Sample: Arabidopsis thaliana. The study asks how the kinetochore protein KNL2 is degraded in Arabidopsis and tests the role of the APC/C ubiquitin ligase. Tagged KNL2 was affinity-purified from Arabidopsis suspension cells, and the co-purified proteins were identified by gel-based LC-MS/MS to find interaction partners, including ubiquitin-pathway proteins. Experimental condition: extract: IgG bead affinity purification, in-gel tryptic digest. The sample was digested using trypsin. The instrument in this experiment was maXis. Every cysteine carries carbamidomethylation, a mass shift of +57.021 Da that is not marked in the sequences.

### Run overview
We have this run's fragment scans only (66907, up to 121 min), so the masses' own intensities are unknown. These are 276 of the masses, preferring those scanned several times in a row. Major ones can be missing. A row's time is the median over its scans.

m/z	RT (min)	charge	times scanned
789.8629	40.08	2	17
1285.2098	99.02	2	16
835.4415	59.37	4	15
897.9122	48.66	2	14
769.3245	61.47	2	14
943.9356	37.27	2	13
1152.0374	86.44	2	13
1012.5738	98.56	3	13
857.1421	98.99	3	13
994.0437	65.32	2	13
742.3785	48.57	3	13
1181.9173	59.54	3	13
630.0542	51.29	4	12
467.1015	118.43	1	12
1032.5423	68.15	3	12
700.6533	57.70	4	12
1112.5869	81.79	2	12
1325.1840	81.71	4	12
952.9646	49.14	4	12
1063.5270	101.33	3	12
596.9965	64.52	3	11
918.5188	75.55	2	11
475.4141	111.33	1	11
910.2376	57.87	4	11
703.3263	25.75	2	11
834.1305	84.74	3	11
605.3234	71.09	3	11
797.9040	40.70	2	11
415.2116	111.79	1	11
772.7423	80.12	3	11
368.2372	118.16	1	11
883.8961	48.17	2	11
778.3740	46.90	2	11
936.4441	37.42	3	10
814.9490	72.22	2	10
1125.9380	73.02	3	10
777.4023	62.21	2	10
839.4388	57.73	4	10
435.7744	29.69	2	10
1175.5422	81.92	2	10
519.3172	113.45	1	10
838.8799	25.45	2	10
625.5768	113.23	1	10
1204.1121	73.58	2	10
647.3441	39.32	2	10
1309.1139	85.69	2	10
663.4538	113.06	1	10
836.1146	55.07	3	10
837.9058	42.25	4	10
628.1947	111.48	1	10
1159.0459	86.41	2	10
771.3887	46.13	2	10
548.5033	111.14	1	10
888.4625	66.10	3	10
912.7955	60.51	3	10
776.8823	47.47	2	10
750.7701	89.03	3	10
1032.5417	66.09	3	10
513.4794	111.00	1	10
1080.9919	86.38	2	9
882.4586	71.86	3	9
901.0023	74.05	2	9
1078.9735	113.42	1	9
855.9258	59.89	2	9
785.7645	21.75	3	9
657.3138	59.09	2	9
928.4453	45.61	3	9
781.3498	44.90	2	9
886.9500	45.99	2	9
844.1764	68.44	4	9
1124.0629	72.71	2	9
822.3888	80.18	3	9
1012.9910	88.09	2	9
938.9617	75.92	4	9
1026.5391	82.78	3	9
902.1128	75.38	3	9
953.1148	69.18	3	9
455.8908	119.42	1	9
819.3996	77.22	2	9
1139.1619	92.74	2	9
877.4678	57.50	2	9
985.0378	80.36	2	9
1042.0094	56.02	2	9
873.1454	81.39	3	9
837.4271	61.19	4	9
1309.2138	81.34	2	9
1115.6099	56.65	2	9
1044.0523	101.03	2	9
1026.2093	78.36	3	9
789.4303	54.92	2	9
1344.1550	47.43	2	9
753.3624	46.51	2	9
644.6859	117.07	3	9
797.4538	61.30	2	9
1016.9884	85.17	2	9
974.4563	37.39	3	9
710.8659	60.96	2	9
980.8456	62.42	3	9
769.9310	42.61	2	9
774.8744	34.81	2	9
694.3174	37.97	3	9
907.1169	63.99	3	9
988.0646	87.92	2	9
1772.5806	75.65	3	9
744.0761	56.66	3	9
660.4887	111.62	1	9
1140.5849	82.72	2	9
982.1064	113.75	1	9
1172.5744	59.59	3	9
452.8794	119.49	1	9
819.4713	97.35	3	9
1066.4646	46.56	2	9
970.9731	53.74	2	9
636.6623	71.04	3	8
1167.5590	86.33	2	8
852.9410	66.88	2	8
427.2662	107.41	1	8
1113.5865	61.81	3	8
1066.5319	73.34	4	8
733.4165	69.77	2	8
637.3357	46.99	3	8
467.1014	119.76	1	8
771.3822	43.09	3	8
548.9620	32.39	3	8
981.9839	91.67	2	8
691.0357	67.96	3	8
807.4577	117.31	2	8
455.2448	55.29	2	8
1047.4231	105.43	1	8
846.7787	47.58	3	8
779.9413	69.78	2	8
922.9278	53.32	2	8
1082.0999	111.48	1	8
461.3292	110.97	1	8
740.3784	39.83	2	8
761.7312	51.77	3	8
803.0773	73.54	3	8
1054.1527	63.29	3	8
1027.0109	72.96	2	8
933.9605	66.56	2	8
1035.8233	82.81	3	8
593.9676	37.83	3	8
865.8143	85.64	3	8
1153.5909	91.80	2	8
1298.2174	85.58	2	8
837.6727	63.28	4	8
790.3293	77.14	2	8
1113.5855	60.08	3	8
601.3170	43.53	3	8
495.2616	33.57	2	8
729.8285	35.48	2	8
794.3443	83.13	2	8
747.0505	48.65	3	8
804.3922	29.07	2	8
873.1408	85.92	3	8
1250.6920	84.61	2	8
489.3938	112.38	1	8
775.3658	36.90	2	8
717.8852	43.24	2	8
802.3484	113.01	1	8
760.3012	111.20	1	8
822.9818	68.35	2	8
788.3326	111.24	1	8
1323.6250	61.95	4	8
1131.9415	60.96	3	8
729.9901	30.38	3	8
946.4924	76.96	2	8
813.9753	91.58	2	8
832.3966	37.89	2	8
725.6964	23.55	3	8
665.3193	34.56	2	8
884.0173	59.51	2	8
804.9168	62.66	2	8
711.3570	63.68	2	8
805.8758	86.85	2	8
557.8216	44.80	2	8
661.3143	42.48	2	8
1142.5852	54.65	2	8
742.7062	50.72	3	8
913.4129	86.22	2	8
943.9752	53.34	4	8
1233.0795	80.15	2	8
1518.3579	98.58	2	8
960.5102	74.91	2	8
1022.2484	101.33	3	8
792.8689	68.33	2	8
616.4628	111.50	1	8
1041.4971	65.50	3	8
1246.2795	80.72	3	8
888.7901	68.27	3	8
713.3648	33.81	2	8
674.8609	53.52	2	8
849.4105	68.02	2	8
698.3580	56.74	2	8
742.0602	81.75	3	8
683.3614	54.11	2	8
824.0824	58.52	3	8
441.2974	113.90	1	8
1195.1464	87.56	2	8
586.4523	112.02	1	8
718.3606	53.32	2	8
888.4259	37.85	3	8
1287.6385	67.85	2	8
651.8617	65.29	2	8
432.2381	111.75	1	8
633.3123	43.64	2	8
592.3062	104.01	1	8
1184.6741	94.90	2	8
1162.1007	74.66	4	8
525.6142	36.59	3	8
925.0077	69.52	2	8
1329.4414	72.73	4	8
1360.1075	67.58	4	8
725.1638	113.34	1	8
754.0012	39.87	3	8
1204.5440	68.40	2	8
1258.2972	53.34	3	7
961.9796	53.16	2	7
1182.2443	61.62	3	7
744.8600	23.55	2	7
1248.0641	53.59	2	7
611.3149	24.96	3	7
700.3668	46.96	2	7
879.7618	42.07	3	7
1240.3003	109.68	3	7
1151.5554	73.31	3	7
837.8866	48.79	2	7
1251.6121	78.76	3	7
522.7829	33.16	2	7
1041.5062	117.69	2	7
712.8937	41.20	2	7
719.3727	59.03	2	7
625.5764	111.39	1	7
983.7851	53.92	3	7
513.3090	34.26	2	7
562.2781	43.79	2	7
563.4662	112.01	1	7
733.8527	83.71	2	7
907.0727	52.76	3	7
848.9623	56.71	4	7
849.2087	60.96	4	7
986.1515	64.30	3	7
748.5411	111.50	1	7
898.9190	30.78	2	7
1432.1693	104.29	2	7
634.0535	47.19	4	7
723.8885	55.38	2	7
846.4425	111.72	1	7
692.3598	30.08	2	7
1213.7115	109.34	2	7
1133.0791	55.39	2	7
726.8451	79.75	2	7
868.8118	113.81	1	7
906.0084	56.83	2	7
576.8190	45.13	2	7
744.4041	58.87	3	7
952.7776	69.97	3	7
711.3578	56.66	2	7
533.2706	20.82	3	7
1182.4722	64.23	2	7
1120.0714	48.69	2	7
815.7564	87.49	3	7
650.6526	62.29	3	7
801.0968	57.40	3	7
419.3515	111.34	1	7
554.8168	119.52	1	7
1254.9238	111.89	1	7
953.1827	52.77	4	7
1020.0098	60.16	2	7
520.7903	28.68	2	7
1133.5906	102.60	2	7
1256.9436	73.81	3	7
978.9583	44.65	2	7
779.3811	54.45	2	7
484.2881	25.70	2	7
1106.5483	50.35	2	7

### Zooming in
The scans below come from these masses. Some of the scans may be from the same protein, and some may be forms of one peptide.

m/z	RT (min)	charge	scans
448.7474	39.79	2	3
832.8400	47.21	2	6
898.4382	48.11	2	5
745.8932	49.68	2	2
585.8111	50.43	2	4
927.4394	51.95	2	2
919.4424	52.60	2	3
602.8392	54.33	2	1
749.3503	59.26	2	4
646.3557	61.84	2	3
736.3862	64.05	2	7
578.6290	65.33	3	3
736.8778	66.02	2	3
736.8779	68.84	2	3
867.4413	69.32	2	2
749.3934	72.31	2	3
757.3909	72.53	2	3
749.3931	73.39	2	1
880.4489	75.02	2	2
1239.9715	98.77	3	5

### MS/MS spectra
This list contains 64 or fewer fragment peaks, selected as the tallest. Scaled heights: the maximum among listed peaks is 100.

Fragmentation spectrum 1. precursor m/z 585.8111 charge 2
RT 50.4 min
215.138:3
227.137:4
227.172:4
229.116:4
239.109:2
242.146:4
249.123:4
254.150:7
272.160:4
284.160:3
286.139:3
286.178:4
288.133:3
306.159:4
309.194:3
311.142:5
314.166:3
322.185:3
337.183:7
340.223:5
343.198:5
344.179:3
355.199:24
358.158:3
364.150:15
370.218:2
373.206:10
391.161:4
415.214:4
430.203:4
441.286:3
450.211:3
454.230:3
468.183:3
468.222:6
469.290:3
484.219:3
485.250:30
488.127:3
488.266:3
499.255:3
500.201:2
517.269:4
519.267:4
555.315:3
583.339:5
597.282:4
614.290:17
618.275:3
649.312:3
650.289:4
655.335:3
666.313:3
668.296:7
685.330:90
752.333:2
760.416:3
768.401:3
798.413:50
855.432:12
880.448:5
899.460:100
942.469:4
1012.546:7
Assignments: int(IT) at 215.138, b_3-H2O at 254.150, b_3 at 272.160, int(TIA) at 286.178, y_2 at 322.185, b_4-H2O at 355.199, int(AEY) at 364.150, b_4 at 373.206, y_3-NH3 at 468.222, y_3 at 485.250, y_4 at 614.290, y_5-NH3 at 668.296, y_5 at 685.330, y_6 at 798.413, y_7 at 899.460, y_8 at 1012.546
Candidate sequences:
  TGITIAEYFR | 99%

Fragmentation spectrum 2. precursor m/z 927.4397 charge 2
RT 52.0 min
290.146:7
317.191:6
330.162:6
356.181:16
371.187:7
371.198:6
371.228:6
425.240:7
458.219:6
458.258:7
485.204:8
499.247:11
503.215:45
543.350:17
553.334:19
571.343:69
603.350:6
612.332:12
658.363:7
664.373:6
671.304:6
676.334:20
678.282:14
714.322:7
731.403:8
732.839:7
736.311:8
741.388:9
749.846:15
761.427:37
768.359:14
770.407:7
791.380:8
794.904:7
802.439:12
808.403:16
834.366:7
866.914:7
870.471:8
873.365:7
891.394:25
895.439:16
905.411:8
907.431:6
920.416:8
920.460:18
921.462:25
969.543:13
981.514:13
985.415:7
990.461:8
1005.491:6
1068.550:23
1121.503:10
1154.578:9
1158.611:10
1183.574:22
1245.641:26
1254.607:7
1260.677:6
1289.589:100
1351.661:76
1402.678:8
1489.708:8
Assignments: y_3 at 317.191, b_3 at 356.181, b_4-H2O at 485.204, b_4 at 503.215, y_6 at 664.373, b_6 at 671.304, y_13(2+) at 676.334, y_14(2+) at 749.846, y_7 at 761.427, b_8 at 873.365, prec-CH4SO(2+) at 895.439, y_9 at 981.514, y_10 at 1068.550, y_11 at 1183.574, y_12 at 1254.607, y_13 at 1351.661
Candidate sequences:
  (+42.01)-LAEM(+15.99)PADSGYPAYLAAR | 85%
  something unlisted | 15%

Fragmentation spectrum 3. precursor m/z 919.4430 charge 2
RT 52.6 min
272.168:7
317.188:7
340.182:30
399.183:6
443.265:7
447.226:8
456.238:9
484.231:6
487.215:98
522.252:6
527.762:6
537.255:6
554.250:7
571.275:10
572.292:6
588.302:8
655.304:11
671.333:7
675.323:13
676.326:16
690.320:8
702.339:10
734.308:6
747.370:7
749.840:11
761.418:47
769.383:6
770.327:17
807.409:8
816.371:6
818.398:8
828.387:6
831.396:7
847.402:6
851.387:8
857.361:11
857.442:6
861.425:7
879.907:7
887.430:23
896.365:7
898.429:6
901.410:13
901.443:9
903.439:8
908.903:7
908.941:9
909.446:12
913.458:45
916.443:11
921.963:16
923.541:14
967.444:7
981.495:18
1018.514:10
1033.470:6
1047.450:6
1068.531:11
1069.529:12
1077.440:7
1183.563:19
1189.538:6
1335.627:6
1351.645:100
Assignments: y_3 at 317.188, b_3 at 340.182, b_4 at 487.215, b_6 at 655.304, y_13(2+) at 676.326, y_14(2+) at 749.840, y_7 at 761.418, b_7 at 770.327, b_8 at 857.361, prec-CH4SO(2+) at 887.430, b_9-H2O at 896.365, y_9 at 981.495, y_10 at 1068.531, y_10+i at 1069.529, b_10 at 1077.440, y_11 at 1183.563, y_13 at 1351.645
Candidate sequences:
  (+26.02)-LAEM(+15.99)PADSGYPAYLAAR | 40%
  something unlisted | 60%

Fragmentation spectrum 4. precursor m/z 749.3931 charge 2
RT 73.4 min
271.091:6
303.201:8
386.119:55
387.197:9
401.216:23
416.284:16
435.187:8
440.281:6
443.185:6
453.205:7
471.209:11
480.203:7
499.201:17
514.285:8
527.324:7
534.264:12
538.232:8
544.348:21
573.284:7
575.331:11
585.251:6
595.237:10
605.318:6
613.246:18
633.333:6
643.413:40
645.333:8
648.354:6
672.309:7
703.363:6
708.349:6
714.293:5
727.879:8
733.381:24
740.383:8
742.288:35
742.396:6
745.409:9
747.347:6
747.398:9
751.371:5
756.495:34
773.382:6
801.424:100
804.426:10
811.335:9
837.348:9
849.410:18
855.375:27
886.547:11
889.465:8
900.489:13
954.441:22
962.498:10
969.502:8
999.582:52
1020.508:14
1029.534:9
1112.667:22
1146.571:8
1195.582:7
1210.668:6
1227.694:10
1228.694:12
Assignments: b_2 at 271.091, y_3 at 303.201, b_3 at 386.119, y_4 at 416.284, a_4 at 471.209, b_4 at 499.201, y_5 at 544.348, a_5 at 585.251, b_5-H2O at 595.237, b_5 at 613.246, y_6 at 643.413, a_6 at 714.293, prec-H2O(2+) at 740.383, b_6 at 742.288, y_7 at 756.495, b_7 at 855.375, b_8 at 954.441, y_9 at 999.582, y_10 at 1112.667, b_10 at 1195.582, y_11-NH3 at 1210.668, y_11 at 1227.694, y_11+i at 1228.694
Candidate sequences:
  (+26.02)-EDDLNEIVQLVGK | 90%

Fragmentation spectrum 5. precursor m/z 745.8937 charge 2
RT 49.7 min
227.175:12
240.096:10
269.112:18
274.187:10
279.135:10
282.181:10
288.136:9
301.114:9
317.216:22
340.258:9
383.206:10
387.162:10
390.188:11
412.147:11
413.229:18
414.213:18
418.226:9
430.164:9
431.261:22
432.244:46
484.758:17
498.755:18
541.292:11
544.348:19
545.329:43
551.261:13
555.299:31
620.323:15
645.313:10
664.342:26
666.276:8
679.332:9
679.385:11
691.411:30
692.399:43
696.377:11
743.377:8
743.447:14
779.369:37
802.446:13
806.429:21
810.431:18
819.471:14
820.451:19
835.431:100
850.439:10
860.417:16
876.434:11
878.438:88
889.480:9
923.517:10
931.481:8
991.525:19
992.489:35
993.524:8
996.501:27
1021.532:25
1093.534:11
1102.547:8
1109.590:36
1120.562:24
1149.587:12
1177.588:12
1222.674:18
Assignments: y_2 at 269.112, b_3 at 413.229, b_8(2+) at 498.755, b_9(2+) at 555.299, b_6 at 696.377, b_7 at 810.431, b_8 at 996.501, b_9 at 1109.590, b_10 at 1222.674
Candidate sequences:
  KHFPSVNWLISY | 99%

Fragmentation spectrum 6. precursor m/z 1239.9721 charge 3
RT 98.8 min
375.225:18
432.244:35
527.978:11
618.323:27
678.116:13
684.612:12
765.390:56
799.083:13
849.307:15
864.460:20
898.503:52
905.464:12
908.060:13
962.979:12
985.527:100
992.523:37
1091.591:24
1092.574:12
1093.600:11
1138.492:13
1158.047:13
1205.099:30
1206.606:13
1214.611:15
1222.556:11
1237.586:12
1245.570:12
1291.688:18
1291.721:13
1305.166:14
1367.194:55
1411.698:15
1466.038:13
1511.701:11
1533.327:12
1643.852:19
Assignments: y_3 at 375.225, y_4 at 432.244, y_5 at 618.323, y_6 at 765.390, y_7 at 864.460, b_10 at 898.503, b_11 at 985.527, y_8 at 992.523, y_9 at 1091.591, y_11 at 1291.688, y_26(2+) at 1367.194
Candidate sequences:
  NGSVTIVGAVSPPGGDFSDPVTSATLSIVQVFWGLDK | 90%

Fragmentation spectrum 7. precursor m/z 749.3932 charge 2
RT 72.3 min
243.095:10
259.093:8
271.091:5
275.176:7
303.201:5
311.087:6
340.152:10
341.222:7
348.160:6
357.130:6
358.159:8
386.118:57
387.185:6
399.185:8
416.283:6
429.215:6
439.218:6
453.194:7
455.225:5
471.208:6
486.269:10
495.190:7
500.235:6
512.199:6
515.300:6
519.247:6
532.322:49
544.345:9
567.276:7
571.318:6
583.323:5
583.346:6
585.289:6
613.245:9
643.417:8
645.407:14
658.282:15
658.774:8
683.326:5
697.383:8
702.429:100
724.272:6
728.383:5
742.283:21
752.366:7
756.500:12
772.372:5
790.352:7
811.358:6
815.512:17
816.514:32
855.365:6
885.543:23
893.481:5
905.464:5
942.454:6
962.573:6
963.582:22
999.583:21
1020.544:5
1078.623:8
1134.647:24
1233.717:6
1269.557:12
Same precursor as scan 4. Shared peaks include scan 4's b_6, b_7, y_3, y_4, y_5, y_6, y_7 and y_9.
Assignments: a_2 at 243.095, b_2 at 271.091, y_3 at 303.201, b_3 at 386.118, y_4 at 416.283, y_5 at 544.345, b_5 at 613.245, y_6 at 643.417, b_6-H2O at 724.272, b_6 at 742.283, y_7 at 756.500, b_7 at 855.365, y_8 at 885.543, y_9 at 999.583
Candidate sequences:
  (+26.02)-EDDLNEIVQLVGK | 90%

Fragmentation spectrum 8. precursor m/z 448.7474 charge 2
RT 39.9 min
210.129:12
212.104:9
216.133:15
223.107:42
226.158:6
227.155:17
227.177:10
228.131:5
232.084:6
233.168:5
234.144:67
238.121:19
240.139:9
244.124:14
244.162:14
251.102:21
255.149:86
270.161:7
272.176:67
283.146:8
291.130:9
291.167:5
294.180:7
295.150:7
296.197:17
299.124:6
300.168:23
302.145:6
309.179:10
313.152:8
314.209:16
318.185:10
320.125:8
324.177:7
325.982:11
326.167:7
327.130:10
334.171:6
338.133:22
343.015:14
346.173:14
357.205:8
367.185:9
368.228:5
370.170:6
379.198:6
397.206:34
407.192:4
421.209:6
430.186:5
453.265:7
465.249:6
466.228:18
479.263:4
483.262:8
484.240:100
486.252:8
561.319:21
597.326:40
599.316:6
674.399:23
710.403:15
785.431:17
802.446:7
Assignments: y_2-H2O at 216.133, y_2 at 234.144, a_2 at 272.176, b_2 at 300.168, int(SYS-H2O) at 320.125, int(SYS) at 338.133, y_3-H2O at 379.198, y_3 at 397.206, y_4-H2O at 466.228, y_4 at 484.240, y_5 at 597.326, y_6 at 710.403
Candidate sequences:
  WLISYSK | 99%

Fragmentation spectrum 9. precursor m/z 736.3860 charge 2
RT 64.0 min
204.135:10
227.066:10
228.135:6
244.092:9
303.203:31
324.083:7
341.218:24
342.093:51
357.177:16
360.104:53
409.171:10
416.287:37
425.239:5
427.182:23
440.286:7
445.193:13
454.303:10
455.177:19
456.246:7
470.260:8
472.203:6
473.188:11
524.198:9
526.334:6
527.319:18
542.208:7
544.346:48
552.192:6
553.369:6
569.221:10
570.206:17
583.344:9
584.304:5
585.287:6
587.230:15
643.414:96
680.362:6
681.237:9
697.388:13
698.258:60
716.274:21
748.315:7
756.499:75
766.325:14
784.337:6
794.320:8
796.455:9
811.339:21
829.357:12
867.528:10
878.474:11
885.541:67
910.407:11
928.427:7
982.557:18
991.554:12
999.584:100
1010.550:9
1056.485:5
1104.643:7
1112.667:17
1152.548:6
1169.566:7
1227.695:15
Against scan 4, this peptide measures about 26.01 Da lighter. Recurring here: scan 4's y_3, y_4, y_5, y_6, y_7, y_9, y_10 and y_11. Shifted by that mass: that scan's b_3 to 360.104, b_4 to 473.188, b_5 to 587.230, b_6 to 716.274, b_7 to 829.357.
Assignments: y_2 at 204.135, b_2-H2O at 227.066, int(LN) at 228.135, int(NE) at 244.092, y_3 at 303.203, int(IVQ) at 341.218, b_3-H2O at 342.093, int(LNE) at 357.177, b_3 at 360.104, y_4 at 416.287, int(VQLV) at 440.286, a_4 at 445.193, int(IVQL) at 454.303, b_4-H2O at 455.177, int(NEIV) at 456.246, int(LNEI) at 470.260, int(DLNE) at 472.203, b_4 at 473.188, y_5-NH3 at 527.319, y_5 at 544.346, b_5-H2O at 569.221, b_5-NH3 at 570.206, b_5 at 587.230, y_6 at 643.414, b_6-H2O at 698.258, b_6 at 716.274, y_7 at 756.499, b_7 at 829.357, y_8-H2O at 867.528, y_8 at 885.541, b_8 at 928.427, y_9-NH3 at 982.557, y_9 at 999.584, b_9 at 1056.485, y_10 at 1112.667, b_10-NH3 at 1152.548, b_10 at 1169.566, y_11 at 1227.695
Candidate sequences:
  EDDLNEIVQLVGK | 99%

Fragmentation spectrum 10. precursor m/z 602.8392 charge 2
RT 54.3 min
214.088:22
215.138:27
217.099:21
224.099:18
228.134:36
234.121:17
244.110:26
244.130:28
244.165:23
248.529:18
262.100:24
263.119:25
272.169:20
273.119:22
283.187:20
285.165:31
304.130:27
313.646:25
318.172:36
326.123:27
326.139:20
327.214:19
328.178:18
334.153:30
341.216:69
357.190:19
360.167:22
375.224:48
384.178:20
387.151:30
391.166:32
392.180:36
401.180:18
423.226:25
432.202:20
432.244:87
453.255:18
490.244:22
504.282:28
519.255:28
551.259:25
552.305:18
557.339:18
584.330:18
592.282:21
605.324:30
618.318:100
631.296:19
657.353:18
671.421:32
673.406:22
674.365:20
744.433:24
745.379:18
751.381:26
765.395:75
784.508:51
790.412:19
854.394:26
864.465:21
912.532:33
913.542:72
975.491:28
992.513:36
Against scan 6, the neutral mass is about 2513.23 Da lighter. The peaks in common include that scan's y_3, y_4, y_5, y_6, y_7 and y_8.
Assignments: y_2-H2O at 244.130, b_3 at 341.216, int(WGL) at 357.190, y_3 at 375.224, y_4 at 432.244, int(VFWG) at 490.244, y_5 at 618.318, y_6 at 765.395, y_7 at 864.465, y_8-NH3 at 975.491, y_8 at 992.513
Candidate sequences:
  IVQVFWGLDK | 99%

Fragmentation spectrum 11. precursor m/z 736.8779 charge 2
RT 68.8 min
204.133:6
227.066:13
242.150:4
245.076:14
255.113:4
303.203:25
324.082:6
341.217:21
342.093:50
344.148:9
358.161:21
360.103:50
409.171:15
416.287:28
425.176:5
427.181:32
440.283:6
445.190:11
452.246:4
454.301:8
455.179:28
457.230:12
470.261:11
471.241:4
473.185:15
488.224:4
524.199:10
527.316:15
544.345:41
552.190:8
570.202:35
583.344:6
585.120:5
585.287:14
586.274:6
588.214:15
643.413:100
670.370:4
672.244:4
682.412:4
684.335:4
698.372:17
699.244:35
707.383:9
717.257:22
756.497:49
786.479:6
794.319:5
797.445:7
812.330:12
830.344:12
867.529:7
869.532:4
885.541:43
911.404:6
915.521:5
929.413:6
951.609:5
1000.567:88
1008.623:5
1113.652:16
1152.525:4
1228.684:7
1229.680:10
Compared with scan 9, this peptide measures about 0.98 Da heavier. The peaks in common include scan 9's b_4, y_2, y_3, y_4, y_5, y_6, y_7 and y_8. Shifted by that mass: that scan's b_5 to 588.214, b_6 to 717.257, b_7 to 830.344, b_8 to 929.413, y_9 to 1000.567.
Assignments: y_2 at 204.133, b_2-H2O at 227.066, int(QL) at 242.150, b_2 at 245.076, y_3 at 303.203, int(IVQ) at 341.217, b_3-H2O at 342.093, int(DDL) at 344.148, int(LN(+0.98)E) at 358.161, b_3 at 360.103, y_4 at 416.287, a_4 at 445.190, int(IVQL) at 454.301, b_4-H2O at 455.179, int(N(+0.98)EIV) at 457.230, int(EIVQ) at 470.261, int(LN(+0.98)EI) at 471.241, b_4 at 473.185, y_5-NH3 at 527.316, y_5 at 544.345, b_5-H2O at 570.202, b_5 at 588.214, y_6 at 643.413, b_6-H2O at 699.244, b_6 at 717.257, y_7 at 756.497, b_7-H2O at 812.330, b_7 at 830.344, y_8-H2O at 867.529, y_8 at 885.541, b_8-H2O at 911.404, b_8 at 929.413, y_9 at 1000.567, y_10 at 1113.652, y_11 at 1228.684, y_11+i at 1229.680
Candidate sequences:
  EDDLN(+0.98)EIVQLVGK | 99%

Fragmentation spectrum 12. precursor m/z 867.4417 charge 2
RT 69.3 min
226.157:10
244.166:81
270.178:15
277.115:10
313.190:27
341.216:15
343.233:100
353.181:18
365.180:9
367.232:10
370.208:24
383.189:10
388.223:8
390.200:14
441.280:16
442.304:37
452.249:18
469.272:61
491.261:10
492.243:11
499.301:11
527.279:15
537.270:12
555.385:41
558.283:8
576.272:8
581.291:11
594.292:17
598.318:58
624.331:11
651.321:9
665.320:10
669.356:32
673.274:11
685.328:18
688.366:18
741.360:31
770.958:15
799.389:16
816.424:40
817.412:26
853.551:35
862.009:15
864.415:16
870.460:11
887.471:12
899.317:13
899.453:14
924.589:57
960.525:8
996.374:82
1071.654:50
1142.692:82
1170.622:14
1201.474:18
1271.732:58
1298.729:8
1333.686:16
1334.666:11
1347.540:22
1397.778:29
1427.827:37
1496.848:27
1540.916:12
Assignments: b_4-H2O at 383.189, b_6 at 665.320, y_5 at 685.328, b_8-H2O at 817.412, y_7 at 899.453, y_10 at 1170.622, y_11 at 1333.686
Candidate sequences:
  EASIYTGITIAEYFR | 90%

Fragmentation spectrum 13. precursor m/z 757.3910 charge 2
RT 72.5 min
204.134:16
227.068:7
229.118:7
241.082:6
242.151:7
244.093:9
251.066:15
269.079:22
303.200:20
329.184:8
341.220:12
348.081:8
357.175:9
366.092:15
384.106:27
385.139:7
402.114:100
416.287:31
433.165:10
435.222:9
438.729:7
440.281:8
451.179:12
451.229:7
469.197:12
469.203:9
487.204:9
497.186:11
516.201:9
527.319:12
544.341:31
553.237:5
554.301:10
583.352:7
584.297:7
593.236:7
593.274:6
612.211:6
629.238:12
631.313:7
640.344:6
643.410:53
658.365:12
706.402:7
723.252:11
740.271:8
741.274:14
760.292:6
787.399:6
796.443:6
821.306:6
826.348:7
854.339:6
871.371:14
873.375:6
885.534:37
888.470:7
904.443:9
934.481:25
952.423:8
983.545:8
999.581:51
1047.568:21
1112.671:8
Against scan 9, the neutral mass is about 42.01 Da heavier. Shared peaks include scan 9's y_2, y_3, y_4, y_5, y_6, y_8, y_9 and y_10. Shifted by that mass: that scan's b_3 to 402.114, b_5 to 629.238, b_7 to 871.371.
Assignments: y_2 at 204.134, int(DL) at 229.118, int(QL) at 242.151, int(NE) at 244.093, b_2-H2O at 269.079, y_3 at 303.200, int(IVQ) at 341.220, int(LNE) at 357.175, b_3-H2O at 384.106, b_3 at 402.114, y_4 at 416.287, b_4-H2O at 497.186, y_5-NH3 at 527.319, y_5 at 544.341, b_5-NH3 at 612.211, b_5 at 629.238, y_6 at 643.410, b_6-H2O at 740.271, b_7-NH3 at 854.339, b_7 at 871.371, y_8 at 885.534, b_8-H2O at 952.423, y_9 at 999.581, y_10 at 1112.671
Candidate sequences:
  (+42.01)-EDDLNEIVQLVGK | 50%
  something unlisted | 50%

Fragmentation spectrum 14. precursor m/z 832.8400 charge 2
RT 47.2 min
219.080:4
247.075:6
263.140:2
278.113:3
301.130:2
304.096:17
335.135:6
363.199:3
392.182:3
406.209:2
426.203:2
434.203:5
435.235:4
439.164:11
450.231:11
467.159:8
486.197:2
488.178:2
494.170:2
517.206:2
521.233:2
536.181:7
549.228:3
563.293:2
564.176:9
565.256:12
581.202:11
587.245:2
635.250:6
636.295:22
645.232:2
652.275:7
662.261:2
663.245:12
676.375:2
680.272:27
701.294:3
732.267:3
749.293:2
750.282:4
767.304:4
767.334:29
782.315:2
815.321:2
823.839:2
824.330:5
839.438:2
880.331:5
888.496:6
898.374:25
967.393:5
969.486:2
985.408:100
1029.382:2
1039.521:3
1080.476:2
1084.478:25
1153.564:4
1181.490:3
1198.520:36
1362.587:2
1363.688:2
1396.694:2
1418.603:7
Assignments: a_2 at 219.080, b_2 at 247.075, int(YN) at 278.113, b_3 at 304.096, int(GYN) at 335.135, y_3 at 363.199, int(GYNV) at 434.203, a_4 at 439.164, y_4 at 450.231, b_4 at 467.159, b_5-NH3 at 564.176, y_5 at 565.256, b_5 at 581.202, y_6 at 636.295, a_6 at 652.275, b_6-H2O at 662.261, b_6-NH3 at 663.245, b_6 at 680.272, y_13-NH3(2+) at 701.294, b_7-H2O at 749.293, b_7-NH3 at 750.282, b_7 at 767.304, y_7 at 767.334, prec-H2O(2+) at 823.839, prec-NH3(2+) at 824.330, b_8-H2O at 880.331, y_8 at 898.374, y_9-H2O at 967.393, y_9 at 985.408, b_9 at 1029.382, y_10 at 1084.478, y_11-NH3 at 1181.490, y_11 at 1198.520, y_13 at 1418.603
Candidate sequences:
  DMGYNVSMMADSTSR | 99%

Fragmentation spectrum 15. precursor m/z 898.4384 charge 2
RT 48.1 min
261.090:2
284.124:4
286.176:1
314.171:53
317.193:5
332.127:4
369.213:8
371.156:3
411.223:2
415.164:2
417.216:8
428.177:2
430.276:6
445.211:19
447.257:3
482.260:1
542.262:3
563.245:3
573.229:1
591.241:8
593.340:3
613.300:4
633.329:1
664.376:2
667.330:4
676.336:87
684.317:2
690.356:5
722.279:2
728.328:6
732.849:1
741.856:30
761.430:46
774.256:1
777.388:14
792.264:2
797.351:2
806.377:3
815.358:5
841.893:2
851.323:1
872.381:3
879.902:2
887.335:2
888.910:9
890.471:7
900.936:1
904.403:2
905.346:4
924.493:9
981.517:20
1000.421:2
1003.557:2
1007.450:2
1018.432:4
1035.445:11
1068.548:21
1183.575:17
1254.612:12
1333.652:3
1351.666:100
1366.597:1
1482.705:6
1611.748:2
Against scan 2, this peptide measures about 58.00 Da lighter. Shared peaks include that scan's y_6, y_7, y_9, y_10, y_11, y_12, y_13 and y_13(2+). Moved by the same mass: that scan's b_4 to 445.211, b_6 to 613.300, b_8 to 815.358.
Assignments: int(EM) at 261.090, int(PAD) at 284.124, a_3 at 286.176, b_3 at 314.171, y_3 at 317.193, int(AEM) at 332.127, int(PADS) at 371.156, int(MPAD) at 415.164, a_4 at 417.216, int(PADSG) at 428.177, y_4 at 430.276, b_4 at 445.211, b_5 at 542.262, int(PADSGY) at 591.241, y_5 at 593.340, b_6 at 613.300, y_6 at 664.376, y_13-H2O(2+) at 667.330, y_13(2+) at 676.336, b_7 at 728.328, y_14-H2O(2+) at 732.849, y_14(2+) at 741.856, y_7 at 761.430, b_8-H2O at 797.351, y_15(2+) at 806.377, b_8 at 815.358, y_16(2+) at 841.893, b_9 at 872.381, y_8 at 924.493, y_9 at 981.517, a_10 at 1007.450, b_10 at 1035.445, y_10 at 1068.548, y_11 at 1183.575, y_12 at 1254.612, y_13-H2O at 1333.652, y_13 at 1351.666, b_13 at 1366.597, y_14 at 1482.705, y_15 at 1611.748
Candidate sequences:
  LAEMPADSGYPAYLAAR | 99%

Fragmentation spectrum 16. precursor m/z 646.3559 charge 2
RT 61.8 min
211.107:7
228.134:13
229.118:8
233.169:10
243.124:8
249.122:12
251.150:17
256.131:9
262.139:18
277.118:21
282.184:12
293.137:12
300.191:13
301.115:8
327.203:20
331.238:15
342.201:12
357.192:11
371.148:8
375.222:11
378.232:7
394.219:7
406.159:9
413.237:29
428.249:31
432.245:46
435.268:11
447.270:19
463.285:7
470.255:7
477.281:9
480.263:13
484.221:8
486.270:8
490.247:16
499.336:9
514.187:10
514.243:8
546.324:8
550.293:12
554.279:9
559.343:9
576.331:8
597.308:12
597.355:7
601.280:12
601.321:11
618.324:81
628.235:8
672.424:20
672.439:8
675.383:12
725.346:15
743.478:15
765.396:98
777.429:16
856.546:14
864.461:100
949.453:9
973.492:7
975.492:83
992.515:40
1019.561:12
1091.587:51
Compared with scan 10, the neutral mass is about 87.03 Da heavier. Recurring here: that scan's y_3, y_4, y_5, y_6, y_7 and y_8. Moved by the same mass: scan 10's b_3 to 428.249 (b_4 here).
Assignments: int(VQ) at 228.134, int(LD) at 229.118, y_2 at 262.139, b_3-H2O at 282.184, b_3 at 300.191, int(VQV) at 327.203, int(WGL) at 357.192, y_3 at 375.222, b_4 at 428.249, y_4 at 432.245, int(VFWG) at 490.247, y_5 at 618.324, y_6 at 765.396, y_7 at 864.461, y_8-NH3 at 975.492, y_8 at 992.515, y_9 at 1091.587
Candidate sequences:
  SIVQVFWGLDK | 99%

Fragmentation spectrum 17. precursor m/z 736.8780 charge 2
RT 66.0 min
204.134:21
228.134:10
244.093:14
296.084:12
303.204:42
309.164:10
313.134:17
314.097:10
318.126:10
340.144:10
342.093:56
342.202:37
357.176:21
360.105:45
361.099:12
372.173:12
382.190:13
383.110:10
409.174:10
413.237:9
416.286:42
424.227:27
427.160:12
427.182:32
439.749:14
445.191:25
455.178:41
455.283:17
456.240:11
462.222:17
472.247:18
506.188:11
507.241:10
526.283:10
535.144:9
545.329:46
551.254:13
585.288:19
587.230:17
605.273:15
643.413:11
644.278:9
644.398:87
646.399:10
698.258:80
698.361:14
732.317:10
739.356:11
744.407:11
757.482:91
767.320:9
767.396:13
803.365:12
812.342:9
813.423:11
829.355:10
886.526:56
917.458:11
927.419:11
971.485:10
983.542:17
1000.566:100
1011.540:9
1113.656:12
Same precursor as scan 11, but 3 min earlier. A modification may sit on another residue here, which would move the fragments between the two sites. The peaks in common include scan 11's b_3, y_2, y_3, y_4, y_9 and y_10.
Assignments: y_2 at 204.134, int(LN) at 228.134, int(NE) at 244.093, y_3 at 303.204, b_3-H2O at 342.093, int(EIV) at 342.202, int(LNE) at 357.176, b_3 at 360.105, y_4 at 416.286, b_4-H2O at 455.178, int(IVQ(+0.98)L) at 455.283, y_5 at 545.329, b_5 at 587.230, y_6 at 644.398, b_6-H2O at 698.258, y_7 at 757.482, b_7 at 829.355, y_8 at 886.526, y_9-NH3 at 983.542, y_9 at 1000.566, y_10 at 1113.656
Candidate sequences:
  EDDLNEIVQ(+0.98)LVGK | 99%

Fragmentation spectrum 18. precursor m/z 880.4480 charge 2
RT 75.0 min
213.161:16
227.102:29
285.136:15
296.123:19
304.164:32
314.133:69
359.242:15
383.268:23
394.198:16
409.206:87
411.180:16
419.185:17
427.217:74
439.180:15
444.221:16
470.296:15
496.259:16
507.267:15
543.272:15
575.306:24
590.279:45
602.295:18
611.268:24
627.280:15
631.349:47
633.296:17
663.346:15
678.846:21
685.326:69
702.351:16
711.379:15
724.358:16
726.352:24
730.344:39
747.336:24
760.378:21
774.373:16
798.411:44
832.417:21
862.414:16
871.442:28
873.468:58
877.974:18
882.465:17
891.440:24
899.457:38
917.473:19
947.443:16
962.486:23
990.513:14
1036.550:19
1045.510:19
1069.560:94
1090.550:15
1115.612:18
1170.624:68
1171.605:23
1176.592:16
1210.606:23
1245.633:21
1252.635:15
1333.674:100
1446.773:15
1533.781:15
Compared with scan 12, the neutral mass is about 26.01 Da heavier. Recurring here: that scan's y_5, y_7 and y_11.
Assignments: b_2 at 227.102, b_3-H2O at 296.123, b_3 at 314.133, b_4-H2O at 409.206, b_4 at 427.217, b_5 at 590.279, y_5 at 685.326, b_7-H2O at 730.344, y_6 at 798.411, prec-H2O(2+) at 871.442, y_7 at 899.457, b_9 at 962.486, y_9 at 1069.560, y_11 at 1333.674, y_13 at 1533.781
Candidate sequences:
  (+26.02)-EASIYTGITIAEYFR | 90%

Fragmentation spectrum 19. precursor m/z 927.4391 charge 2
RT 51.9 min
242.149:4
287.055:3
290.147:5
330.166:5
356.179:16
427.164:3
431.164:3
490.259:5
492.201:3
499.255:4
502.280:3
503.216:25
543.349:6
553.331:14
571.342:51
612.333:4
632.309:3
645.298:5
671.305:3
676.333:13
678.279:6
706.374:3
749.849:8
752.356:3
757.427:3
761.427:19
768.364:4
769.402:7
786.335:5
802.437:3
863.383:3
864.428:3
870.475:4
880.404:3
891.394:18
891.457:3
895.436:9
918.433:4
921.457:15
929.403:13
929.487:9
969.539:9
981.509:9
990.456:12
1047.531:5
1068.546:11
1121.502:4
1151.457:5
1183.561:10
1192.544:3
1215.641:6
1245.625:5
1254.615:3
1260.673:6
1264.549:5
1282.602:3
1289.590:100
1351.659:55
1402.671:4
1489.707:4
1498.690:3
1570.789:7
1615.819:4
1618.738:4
Assignments: b_3 at 356.179, b_4 at 503.216, b_6 at 671.305, y_13(2+) at 676.333, y_14(2+) at 749.849, y_7 at 761.427, b_7 at 786.335, prec-CH4SO(2+) at 895.436, prec-H2O(2+) at 918.433, y_9 at 981.509, y_10 at 1068.546, y_11 at 1183.561, y_12 at 1254.615, y_13 at 1351.659, y_14 at 1498.690
Candidate sequences:
  (+42.01)-LAEM(+15.99)PADSGYPAYLAAR | 40%
  something unlisted | 60%

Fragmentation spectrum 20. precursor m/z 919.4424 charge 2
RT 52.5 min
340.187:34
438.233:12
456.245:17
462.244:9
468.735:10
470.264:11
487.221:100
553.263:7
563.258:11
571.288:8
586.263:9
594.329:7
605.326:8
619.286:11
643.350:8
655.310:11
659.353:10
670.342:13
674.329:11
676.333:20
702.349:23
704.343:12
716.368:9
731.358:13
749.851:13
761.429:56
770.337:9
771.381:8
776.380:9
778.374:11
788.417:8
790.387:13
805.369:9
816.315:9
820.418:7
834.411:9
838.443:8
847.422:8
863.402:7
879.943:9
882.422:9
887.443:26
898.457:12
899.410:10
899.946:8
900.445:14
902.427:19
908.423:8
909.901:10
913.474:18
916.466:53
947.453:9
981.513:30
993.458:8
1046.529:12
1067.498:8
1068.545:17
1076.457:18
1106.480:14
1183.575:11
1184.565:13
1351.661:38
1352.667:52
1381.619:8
Assignments: b_3 at 340.187, b_4 at 487.221, b_6 at 655.310, y_13(2+) at 676.333, y_14(2+) at 749.851, y_7 at 761.429, b_7 at 770.337, y_15-H2O(2+) at 805.369, prec-CH4SO(2+) at 887.443, y_9 at 981.513, y_10 at 1068.545, y_11 at 1183.575, y_13 at 1351.661, y_13+i at 1352.667
Candidate sequences:
  (+26.02)-LAEM(+15.99)PADSGYPAYLAAR | 40%
  something unlisted | 60%

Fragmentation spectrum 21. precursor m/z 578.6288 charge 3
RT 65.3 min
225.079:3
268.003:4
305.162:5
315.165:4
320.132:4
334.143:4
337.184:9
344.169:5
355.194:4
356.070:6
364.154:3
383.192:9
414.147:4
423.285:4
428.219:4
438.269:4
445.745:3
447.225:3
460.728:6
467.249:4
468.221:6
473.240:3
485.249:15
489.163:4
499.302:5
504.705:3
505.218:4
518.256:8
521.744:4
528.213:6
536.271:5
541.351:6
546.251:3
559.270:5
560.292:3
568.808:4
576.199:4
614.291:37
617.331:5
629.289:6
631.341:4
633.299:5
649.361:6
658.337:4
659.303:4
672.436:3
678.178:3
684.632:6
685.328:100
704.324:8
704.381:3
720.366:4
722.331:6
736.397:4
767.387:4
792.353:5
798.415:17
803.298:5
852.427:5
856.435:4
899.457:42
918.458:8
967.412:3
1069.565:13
Relative to scan 18, this peptide measures about 26.02 Da lighter. Recurring here: that scan's y_5, y_6, y_7 and y_9.
Assignments: y_2-NH3 at 305.162, b_4-H2O at 383.192, y_3-NH3 at 468.221, y_3 at 485.249, b_5-H2O at 546.251, y_4 at 614.291, y_11-H2O(2+) at 658.337, y_5 at 685.328, b_7-H2O at 704.324, b_7 at 722.331, y_6 at 798.415, y_7 at 899.457, b_9-H2O at 918.458, y_9 at 1069.565
Candidate sequences:
  EASIYTGITIAEYFR | 99%

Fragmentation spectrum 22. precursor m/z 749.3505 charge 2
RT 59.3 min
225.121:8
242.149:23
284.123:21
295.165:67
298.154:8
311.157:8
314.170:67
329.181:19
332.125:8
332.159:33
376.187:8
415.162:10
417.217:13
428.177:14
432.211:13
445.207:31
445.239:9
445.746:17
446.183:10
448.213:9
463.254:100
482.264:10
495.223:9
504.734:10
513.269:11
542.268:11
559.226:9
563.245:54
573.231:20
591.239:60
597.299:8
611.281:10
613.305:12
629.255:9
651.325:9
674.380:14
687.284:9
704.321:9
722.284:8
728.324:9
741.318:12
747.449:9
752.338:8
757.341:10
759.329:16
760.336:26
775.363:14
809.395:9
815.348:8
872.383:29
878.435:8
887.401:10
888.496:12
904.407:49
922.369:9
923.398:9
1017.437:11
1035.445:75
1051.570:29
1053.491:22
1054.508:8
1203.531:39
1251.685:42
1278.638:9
Against scan 15, this peptide measures about 298.18 Da lighter. The peaks in common include scan 15's b_3, b_4, b_5, b_6, b_7, b_8, b_9 and b_10. Shifted by that mass: that scan's y_5 to 295.165 (y_2 here), y_7 to 463.254 (y_4 here), y_13 to 1053.491 (y_10 here).
Assignments: int(PAD) at 284.123, y_2 at 295.165, b_3 at 314.170, int(AEM) at 332.125, int(YPA) at 332.159, int(MPAD) at 415.162, a_4 at 417.217, int(PADSG) at 428.177, b_4 at 445.207, y_4 at 463.254, int(YPAY) at 495.223, b_5 at 542.268, int(PADSGY) at 591.239, b_6 at 613.305, b_7 at 728.324, b_8 at 815.348, b_9 at 872.383, b_10-H2O at 1017.437, b_10 at 1035.445, y_10 at 1053.491, b_12 at 1203.531
Candidate sequences:
  LAEMPADSGYPAYL | 99%

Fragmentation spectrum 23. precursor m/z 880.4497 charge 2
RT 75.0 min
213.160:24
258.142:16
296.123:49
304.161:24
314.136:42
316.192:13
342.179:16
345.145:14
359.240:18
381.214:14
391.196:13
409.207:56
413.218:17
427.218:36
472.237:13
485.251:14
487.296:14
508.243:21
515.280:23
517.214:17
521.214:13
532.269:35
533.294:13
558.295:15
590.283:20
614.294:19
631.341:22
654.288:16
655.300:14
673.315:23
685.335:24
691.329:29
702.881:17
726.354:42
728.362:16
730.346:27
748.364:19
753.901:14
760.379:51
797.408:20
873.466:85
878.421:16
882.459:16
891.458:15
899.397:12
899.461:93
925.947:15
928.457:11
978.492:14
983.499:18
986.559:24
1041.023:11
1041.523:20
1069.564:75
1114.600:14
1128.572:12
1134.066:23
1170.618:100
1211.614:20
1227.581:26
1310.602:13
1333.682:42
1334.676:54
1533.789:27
The same precursor as scan 18 and at about the same time. Shared peaks include scan 18's b_3, b_4, b_5, y_5, y_7, y_9, y_11 and y_13.
Assignments: b_3-H2O at 296.123, b_3 at 314.136, b_4-H2O at 409.207, b_4 at 427.218, y_3 at 485.251, b_5 at 590.283, y_4 at 614.294, b_6-H2O at 673.315, y_5 at 685.335, b_6 at 691.329, b_7-H2O at 730.346, y_7 at 899.461, y_9 at 1069.564, y_10 at 1170.618, y_11 at 1333.682, y_11+i at 1334.676, y_13 at 1533.789
Candidate sequences:
  (+26.02)-EASIYTGITIAEYFR | 90%

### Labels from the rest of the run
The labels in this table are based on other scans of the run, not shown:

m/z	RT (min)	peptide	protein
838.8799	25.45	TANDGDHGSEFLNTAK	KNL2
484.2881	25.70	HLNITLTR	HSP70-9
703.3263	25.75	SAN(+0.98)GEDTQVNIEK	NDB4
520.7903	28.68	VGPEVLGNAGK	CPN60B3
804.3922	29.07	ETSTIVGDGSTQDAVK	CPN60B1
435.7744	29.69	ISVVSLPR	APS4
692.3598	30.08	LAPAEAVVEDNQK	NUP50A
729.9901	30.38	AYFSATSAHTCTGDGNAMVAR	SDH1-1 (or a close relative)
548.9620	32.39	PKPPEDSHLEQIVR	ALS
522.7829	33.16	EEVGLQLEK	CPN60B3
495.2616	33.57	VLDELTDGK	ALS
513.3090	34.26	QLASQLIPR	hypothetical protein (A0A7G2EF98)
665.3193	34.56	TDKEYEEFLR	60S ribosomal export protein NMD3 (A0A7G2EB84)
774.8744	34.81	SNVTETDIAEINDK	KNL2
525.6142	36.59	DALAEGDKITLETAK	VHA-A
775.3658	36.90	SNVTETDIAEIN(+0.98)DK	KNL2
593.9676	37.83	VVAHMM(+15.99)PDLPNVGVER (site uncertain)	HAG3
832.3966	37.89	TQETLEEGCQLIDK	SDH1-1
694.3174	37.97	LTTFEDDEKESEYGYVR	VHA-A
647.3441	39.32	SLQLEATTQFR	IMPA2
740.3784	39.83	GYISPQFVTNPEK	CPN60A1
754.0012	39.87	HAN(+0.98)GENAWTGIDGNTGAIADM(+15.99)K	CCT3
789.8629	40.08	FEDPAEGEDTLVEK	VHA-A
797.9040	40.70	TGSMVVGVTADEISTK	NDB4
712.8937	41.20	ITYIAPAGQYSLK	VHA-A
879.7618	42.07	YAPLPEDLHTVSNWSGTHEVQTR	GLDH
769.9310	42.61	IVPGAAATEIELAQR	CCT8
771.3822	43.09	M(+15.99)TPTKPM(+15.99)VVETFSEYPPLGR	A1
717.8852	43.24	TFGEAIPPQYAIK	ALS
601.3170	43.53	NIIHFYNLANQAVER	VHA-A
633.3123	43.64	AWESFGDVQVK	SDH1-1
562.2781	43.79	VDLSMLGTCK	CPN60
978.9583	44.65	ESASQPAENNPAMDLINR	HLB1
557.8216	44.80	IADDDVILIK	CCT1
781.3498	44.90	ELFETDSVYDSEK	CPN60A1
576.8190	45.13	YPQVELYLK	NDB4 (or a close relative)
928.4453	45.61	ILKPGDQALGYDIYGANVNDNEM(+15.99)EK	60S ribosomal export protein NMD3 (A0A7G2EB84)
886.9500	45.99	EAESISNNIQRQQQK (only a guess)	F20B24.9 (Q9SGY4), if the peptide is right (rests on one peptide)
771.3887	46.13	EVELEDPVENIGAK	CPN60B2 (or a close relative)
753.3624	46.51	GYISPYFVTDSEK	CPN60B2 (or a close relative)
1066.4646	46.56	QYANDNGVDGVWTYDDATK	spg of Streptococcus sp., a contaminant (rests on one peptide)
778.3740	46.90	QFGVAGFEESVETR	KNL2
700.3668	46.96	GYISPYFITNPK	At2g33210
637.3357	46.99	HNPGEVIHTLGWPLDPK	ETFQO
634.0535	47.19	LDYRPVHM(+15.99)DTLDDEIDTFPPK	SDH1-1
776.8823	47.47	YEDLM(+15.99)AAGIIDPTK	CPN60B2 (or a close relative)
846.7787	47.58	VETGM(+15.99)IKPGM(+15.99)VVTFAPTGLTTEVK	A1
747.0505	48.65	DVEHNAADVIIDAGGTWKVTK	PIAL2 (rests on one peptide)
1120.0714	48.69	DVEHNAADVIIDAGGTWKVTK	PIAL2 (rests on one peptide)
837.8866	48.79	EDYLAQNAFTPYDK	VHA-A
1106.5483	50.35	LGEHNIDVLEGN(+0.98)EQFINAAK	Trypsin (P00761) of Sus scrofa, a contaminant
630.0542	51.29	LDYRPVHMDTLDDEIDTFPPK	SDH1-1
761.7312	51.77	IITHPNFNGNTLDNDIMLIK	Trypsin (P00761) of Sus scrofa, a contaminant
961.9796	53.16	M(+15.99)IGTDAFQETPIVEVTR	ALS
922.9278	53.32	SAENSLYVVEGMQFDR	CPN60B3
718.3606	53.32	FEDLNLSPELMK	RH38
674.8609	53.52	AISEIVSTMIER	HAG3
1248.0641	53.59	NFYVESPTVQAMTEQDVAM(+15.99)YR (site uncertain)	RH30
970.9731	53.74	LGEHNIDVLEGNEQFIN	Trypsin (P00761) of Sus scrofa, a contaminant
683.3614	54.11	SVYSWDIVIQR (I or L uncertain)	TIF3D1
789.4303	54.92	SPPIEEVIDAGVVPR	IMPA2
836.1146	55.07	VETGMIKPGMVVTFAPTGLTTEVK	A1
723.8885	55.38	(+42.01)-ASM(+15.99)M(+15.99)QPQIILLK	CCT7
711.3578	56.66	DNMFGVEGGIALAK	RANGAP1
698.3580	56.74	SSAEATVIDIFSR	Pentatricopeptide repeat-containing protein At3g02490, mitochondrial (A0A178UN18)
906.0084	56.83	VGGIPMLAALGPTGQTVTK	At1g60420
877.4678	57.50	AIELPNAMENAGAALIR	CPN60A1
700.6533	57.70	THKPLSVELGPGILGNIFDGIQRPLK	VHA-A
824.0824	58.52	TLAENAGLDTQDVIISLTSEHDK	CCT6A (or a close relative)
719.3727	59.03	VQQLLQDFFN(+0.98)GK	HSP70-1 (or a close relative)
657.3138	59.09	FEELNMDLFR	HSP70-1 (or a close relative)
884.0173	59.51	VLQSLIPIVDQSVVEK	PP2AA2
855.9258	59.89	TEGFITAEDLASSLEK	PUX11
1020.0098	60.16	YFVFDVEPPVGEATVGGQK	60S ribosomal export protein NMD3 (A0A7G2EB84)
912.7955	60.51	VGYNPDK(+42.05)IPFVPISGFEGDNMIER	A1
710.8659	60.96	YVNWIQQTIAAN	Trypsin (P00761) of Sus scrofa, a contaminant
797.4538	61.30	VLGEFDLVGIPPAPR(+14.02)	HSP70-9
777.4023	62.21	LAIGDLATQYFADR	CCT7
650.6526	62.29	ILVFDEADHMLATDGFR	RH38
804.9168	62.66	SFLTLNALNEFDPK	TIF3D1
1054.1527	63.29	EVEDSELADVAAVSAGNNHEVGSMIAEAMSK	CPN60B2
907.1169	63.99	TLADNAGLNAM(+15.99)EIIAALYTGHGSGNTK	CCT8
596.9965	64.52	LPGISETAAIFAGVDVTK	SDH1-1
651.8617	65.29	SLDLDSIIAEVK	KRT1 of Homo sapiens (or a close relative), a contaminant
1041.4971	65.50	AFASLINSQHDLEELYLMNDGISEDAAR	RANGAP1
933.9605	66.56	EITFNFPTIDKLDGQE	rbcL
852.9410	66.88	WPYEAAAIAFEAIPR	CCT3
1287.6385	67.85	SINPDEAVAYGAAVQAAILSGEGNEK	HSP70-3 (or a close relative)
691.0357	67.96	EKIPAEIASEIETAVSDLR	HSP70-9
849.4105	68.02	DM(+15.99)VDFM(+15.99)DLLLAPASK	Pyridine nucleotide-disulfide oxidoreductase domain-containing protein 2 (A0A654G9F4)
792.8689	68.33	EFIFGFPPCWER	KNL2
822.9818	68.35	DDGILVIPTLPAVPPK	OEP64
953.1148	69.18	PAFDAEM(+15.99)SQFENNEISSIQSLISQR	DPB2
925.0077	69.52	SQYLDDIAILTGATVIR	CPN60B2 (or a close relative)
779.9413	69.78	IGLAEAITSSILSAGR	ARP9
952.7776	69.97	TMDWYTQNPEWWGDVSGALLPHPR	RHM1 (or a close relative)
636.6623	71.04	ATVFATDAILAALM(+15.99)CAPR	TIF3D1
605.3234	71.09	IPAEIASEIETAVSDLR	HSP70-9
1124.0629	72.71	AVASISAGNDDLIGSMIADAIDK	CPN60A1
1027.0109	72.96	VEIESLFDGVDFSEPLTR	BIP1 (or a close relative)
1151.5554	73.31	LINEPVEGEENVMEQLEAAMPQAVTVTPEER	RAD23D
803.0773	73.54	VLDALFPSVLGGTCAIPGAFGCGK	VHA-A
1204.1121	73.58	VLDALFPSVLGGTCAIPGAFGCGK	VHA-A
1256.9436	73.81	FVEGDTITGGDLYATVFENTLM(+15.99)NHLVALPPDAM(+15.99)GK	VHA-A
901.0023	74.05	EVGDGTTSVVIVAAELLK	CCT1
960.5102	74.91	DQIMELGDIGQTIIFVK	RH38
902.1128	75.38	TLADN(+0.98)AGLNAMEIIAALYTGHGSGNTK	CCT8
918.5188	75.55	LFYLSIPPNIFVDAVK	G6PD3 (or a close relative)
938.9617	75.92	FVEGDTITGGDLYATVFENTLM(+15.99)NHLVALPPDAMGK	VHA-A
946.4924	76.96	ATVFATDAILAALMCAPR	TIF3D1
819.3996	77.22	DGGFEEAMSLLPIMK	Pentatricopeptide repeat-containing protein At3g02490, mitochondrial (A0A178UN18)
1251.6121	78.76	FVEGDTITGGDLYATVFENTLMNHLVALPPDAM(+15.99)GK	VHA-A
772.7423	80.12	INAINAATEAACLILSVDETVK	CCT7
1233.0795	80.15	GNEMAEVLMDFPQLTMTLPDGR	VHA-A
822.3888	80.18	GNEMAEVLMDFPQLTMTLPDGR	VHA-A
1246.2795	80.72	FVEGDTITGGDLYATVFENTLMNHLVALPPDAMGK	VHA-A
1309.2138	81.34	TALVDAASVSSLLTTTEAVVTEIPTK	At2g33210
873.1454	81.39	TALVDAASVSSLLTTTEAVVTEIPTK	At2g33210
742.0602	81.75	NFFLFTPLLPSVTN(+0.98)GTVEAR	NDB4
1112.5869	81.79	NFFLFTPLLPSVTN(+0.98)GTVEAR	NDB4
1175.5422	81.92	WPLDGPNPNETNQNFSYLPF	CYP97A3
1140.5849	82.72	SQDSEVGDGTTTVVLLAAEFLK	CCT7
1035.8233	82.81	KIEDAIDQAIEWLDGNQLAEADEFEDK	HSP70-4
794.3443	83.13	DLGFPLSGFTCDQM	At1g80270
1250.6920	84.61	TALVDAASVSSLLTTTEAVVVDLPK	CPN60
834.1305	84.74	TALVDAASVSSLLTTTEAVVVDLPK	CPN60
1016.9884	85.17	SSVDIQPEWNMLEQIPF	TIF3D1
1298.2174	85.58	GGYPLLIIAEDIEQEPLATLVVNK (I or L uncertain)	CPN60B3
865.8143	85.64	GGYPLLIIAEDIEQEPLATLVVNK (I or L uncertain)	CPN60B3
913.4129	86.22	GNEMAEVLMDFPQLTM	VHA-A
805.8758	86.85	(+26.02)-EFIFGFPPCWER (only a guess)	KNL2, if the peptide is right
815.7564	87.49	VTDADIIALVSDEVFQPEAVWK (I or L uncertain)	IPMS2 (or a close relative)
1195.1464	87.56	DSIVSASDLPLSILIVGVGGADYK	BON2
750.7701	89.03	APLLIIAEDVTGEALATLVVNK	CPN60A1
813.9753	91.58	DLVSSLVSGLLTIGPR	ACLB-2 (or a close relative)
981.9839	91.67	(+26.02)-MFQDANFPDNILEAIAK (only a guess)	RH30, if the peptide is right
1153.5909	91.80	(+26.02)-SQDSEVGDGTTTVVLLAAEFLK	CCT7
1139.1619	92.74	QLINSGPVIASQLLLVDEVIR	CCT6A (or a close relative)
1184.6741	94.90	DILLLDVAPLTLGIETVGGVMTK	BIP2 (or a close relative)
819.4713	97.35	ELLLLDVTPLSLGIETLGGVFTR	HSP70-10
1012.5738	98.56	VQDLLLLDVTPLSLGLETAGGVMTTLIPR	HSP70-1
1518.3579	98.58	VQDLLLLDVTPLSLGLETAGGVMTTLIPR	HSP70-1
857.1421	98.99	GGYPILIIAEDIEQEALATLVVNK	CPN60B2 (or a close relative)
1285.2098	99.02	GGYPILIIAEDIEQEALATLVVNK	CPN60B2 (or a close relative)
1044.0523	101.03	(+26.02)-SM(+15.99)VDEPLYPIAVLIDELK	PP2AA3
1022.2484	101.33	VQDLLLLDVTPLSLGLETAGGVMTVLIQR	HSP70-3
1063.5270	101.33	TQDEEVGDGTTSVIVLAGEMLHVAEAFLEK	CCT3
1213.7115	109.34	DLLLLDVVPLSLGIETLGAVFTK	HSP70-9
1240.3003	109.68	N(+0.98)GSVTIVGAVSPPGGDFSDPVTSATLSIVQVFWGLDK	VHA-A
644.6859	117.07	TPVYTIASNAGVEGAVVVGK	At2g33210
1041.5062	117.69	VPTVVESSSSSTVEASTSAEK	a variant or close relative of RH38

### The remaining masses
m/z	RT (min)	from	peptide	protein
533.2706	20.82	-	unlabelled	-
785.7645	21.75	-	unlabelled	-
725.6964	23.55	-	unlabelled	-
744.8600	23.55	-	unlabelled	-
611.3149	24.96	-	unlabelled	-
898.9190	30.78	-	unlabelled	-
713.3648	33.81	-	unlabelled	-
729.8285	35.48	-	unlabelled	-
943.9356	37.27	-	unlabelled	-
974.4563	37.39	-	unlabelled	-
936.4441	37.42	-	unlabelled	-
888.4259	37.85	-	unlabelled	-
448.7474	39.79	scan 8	WLISYSK	VHA-A
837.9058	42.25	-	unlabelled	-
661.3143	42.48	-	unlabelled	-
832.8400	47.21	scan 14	DMGYNVSMMADSTSR	VHA-A
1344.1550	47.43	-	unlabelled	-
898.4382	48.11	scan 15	LAEMPADSGYPAYLAAR	VHA-A
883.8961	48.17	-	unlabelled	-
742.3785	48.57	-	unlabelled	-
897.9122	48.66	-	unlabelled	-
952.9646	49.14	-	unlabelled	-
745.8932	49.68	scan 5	KHFPSVNWLISY	VHA-A
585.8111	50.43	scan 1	TGITIAEYFR	VHA-A
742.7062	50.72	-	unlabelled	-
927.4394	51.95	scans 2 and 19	(+42.01)-LAEM(+15.99)PADSGYPAYLAAR	VHA-A
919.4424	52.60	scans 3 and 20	(+26.02)-LAEM(+15.99)PADSGYPAYLAAR (only a guess)	VHA-A, if the peptide is right
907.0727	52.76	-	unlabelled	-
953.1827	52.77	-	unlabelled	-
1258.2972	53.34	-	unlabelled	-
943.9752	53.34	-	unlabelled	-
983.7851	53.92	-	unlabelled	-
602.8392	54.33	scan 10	IVQVFWGLDK	VHA-A
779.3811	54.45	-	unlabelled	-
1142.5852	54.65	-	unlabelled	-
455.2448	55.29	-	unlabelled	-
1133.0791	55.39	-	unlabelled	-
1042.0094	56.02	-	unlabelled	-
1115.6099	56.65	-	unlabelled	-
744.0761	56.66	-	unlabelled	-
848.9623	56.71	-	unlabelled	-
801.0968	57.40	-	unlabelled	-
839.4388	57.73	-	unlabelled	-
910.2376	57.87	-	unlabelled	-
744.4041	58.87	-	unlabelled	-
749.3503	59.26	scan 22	LAEMPADSGYPAYL	VHA-A
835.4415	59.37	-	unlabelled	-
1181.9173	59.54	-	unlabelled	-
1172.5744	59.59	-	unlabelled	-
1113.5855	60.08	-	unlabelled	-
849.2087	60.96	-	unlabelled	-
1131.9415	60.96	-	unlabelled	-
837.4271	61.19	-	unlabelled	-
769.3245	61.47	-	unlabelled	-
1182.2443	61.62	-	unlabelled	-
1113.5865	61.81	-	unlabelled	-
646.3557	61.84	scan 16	SIVQVFWGLDK	VHA-A
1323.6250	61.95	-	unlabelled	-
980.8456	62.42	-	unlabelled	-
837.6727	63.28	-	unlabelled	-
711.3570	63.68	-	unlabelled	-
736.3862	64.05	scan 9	EDDLNEIVQLVGK	VHA-A
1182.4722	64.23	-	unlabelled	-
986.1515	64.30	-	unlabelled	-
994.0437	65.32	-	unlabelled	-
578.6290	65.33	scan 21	EASIYTGITIAEYFR	VHA-A
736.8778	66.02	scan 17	EDDLNEIVQ(+0.98)LVGK	VHA-A
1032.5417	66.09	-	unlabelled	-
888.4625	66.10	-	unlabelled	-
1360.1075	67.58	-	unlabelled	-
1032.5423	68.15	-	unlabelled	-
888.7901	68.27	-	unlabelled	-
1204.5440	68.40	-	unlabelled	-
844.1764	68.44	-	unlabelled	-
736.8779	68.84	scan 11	EDDLN(+0.98)EIVQLVGK	VHA-A
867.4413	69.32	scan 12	EASIYTGITIAEYFR	VHA-A
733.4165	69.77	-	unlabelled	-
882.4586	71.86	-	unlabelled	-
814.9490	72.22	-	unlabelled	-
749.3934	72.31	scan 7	(+26.02)-EDDLNEIVQLVGK	VHA-A
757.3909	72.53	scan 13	(+42.01)-EDDLNEIVQLVGK (uncertain)	VHA-A, if the peptide is right
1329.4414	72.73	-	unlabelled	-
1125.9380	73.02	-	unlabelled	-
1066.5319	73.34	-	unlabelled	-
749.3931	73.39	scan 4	(+26.02)-EDDLNEIVQLVGK	VHA-A
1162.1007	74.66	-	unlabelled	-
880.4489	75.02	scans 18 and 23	(+26.02)-EASIYTGITIAEYFR	VHA-A
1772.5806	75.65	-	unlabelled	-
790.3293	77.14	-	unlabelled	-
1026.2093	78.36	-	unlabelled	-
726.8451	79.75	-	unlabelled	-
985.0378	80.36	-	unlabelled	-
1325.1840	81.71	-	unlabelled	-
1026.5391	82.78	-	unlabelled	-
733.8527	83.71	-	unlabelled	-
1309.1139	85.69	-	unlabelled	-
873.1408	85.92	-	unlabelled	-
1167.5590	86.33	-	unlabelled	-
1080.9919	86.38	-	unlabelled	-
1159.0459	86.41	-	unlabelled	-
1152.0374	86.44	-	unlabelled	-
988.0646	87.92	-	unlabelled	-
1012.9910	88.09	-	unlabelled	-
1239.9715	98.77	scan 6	NGSVTIVGAVSPPGGDFSDPVTSATLSIVQVFWGLDK	VHA-A
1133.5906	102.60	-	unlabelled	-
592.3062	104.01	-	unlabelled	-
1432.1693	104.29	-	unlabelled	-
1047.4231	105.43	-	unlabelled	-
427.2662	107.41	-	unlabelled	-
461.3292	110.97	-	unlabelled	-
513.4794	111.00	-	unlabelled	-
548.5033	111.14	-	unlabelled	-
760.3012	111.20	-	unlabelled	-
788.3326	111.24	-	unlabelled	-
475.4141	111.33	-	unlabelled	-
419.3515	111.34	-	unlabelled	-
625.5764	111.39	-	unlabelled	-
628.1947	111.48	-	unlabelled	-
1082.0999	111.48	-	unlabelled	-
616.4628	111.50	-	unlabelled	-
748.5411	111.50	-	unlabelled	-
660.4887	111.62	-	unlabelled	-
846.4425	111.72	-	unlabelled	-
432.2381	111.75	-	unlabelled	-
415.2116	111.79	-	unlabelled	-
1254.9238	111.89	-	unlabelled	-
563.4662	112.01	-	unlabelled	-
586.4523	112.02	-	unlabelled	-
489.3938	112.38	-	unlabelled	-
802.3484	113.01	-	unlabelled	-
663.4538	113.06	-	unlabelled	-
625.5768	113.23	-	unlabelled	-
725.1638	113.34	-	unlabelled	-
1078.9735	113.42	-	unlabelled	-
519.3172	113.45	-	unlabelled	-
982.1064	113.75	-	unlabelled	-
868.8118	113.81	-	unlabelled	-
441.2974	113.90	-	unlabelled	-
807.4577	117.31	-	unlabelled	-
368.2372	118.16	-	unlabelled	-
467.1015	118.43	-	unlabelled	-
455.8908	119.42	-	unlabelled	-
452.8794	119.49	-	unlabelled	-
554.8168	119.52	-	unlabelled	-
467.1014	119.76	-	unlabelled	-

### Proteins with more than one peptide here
- Scans 1, 2, 4, 5, 6, 7, 8, 9, 10, 11, 12, 14, 15, 16, 17, 18, 21, 22 and 23: 11 peptides of V-type proton ATPase catalytic subunit A (VHA-A, O23654). These scans cover residues 327-356, 368-384, 404-440, 446-459 and 489-501 of its 623 residues. Scans 3, 13, 19 and 20 may belong here too.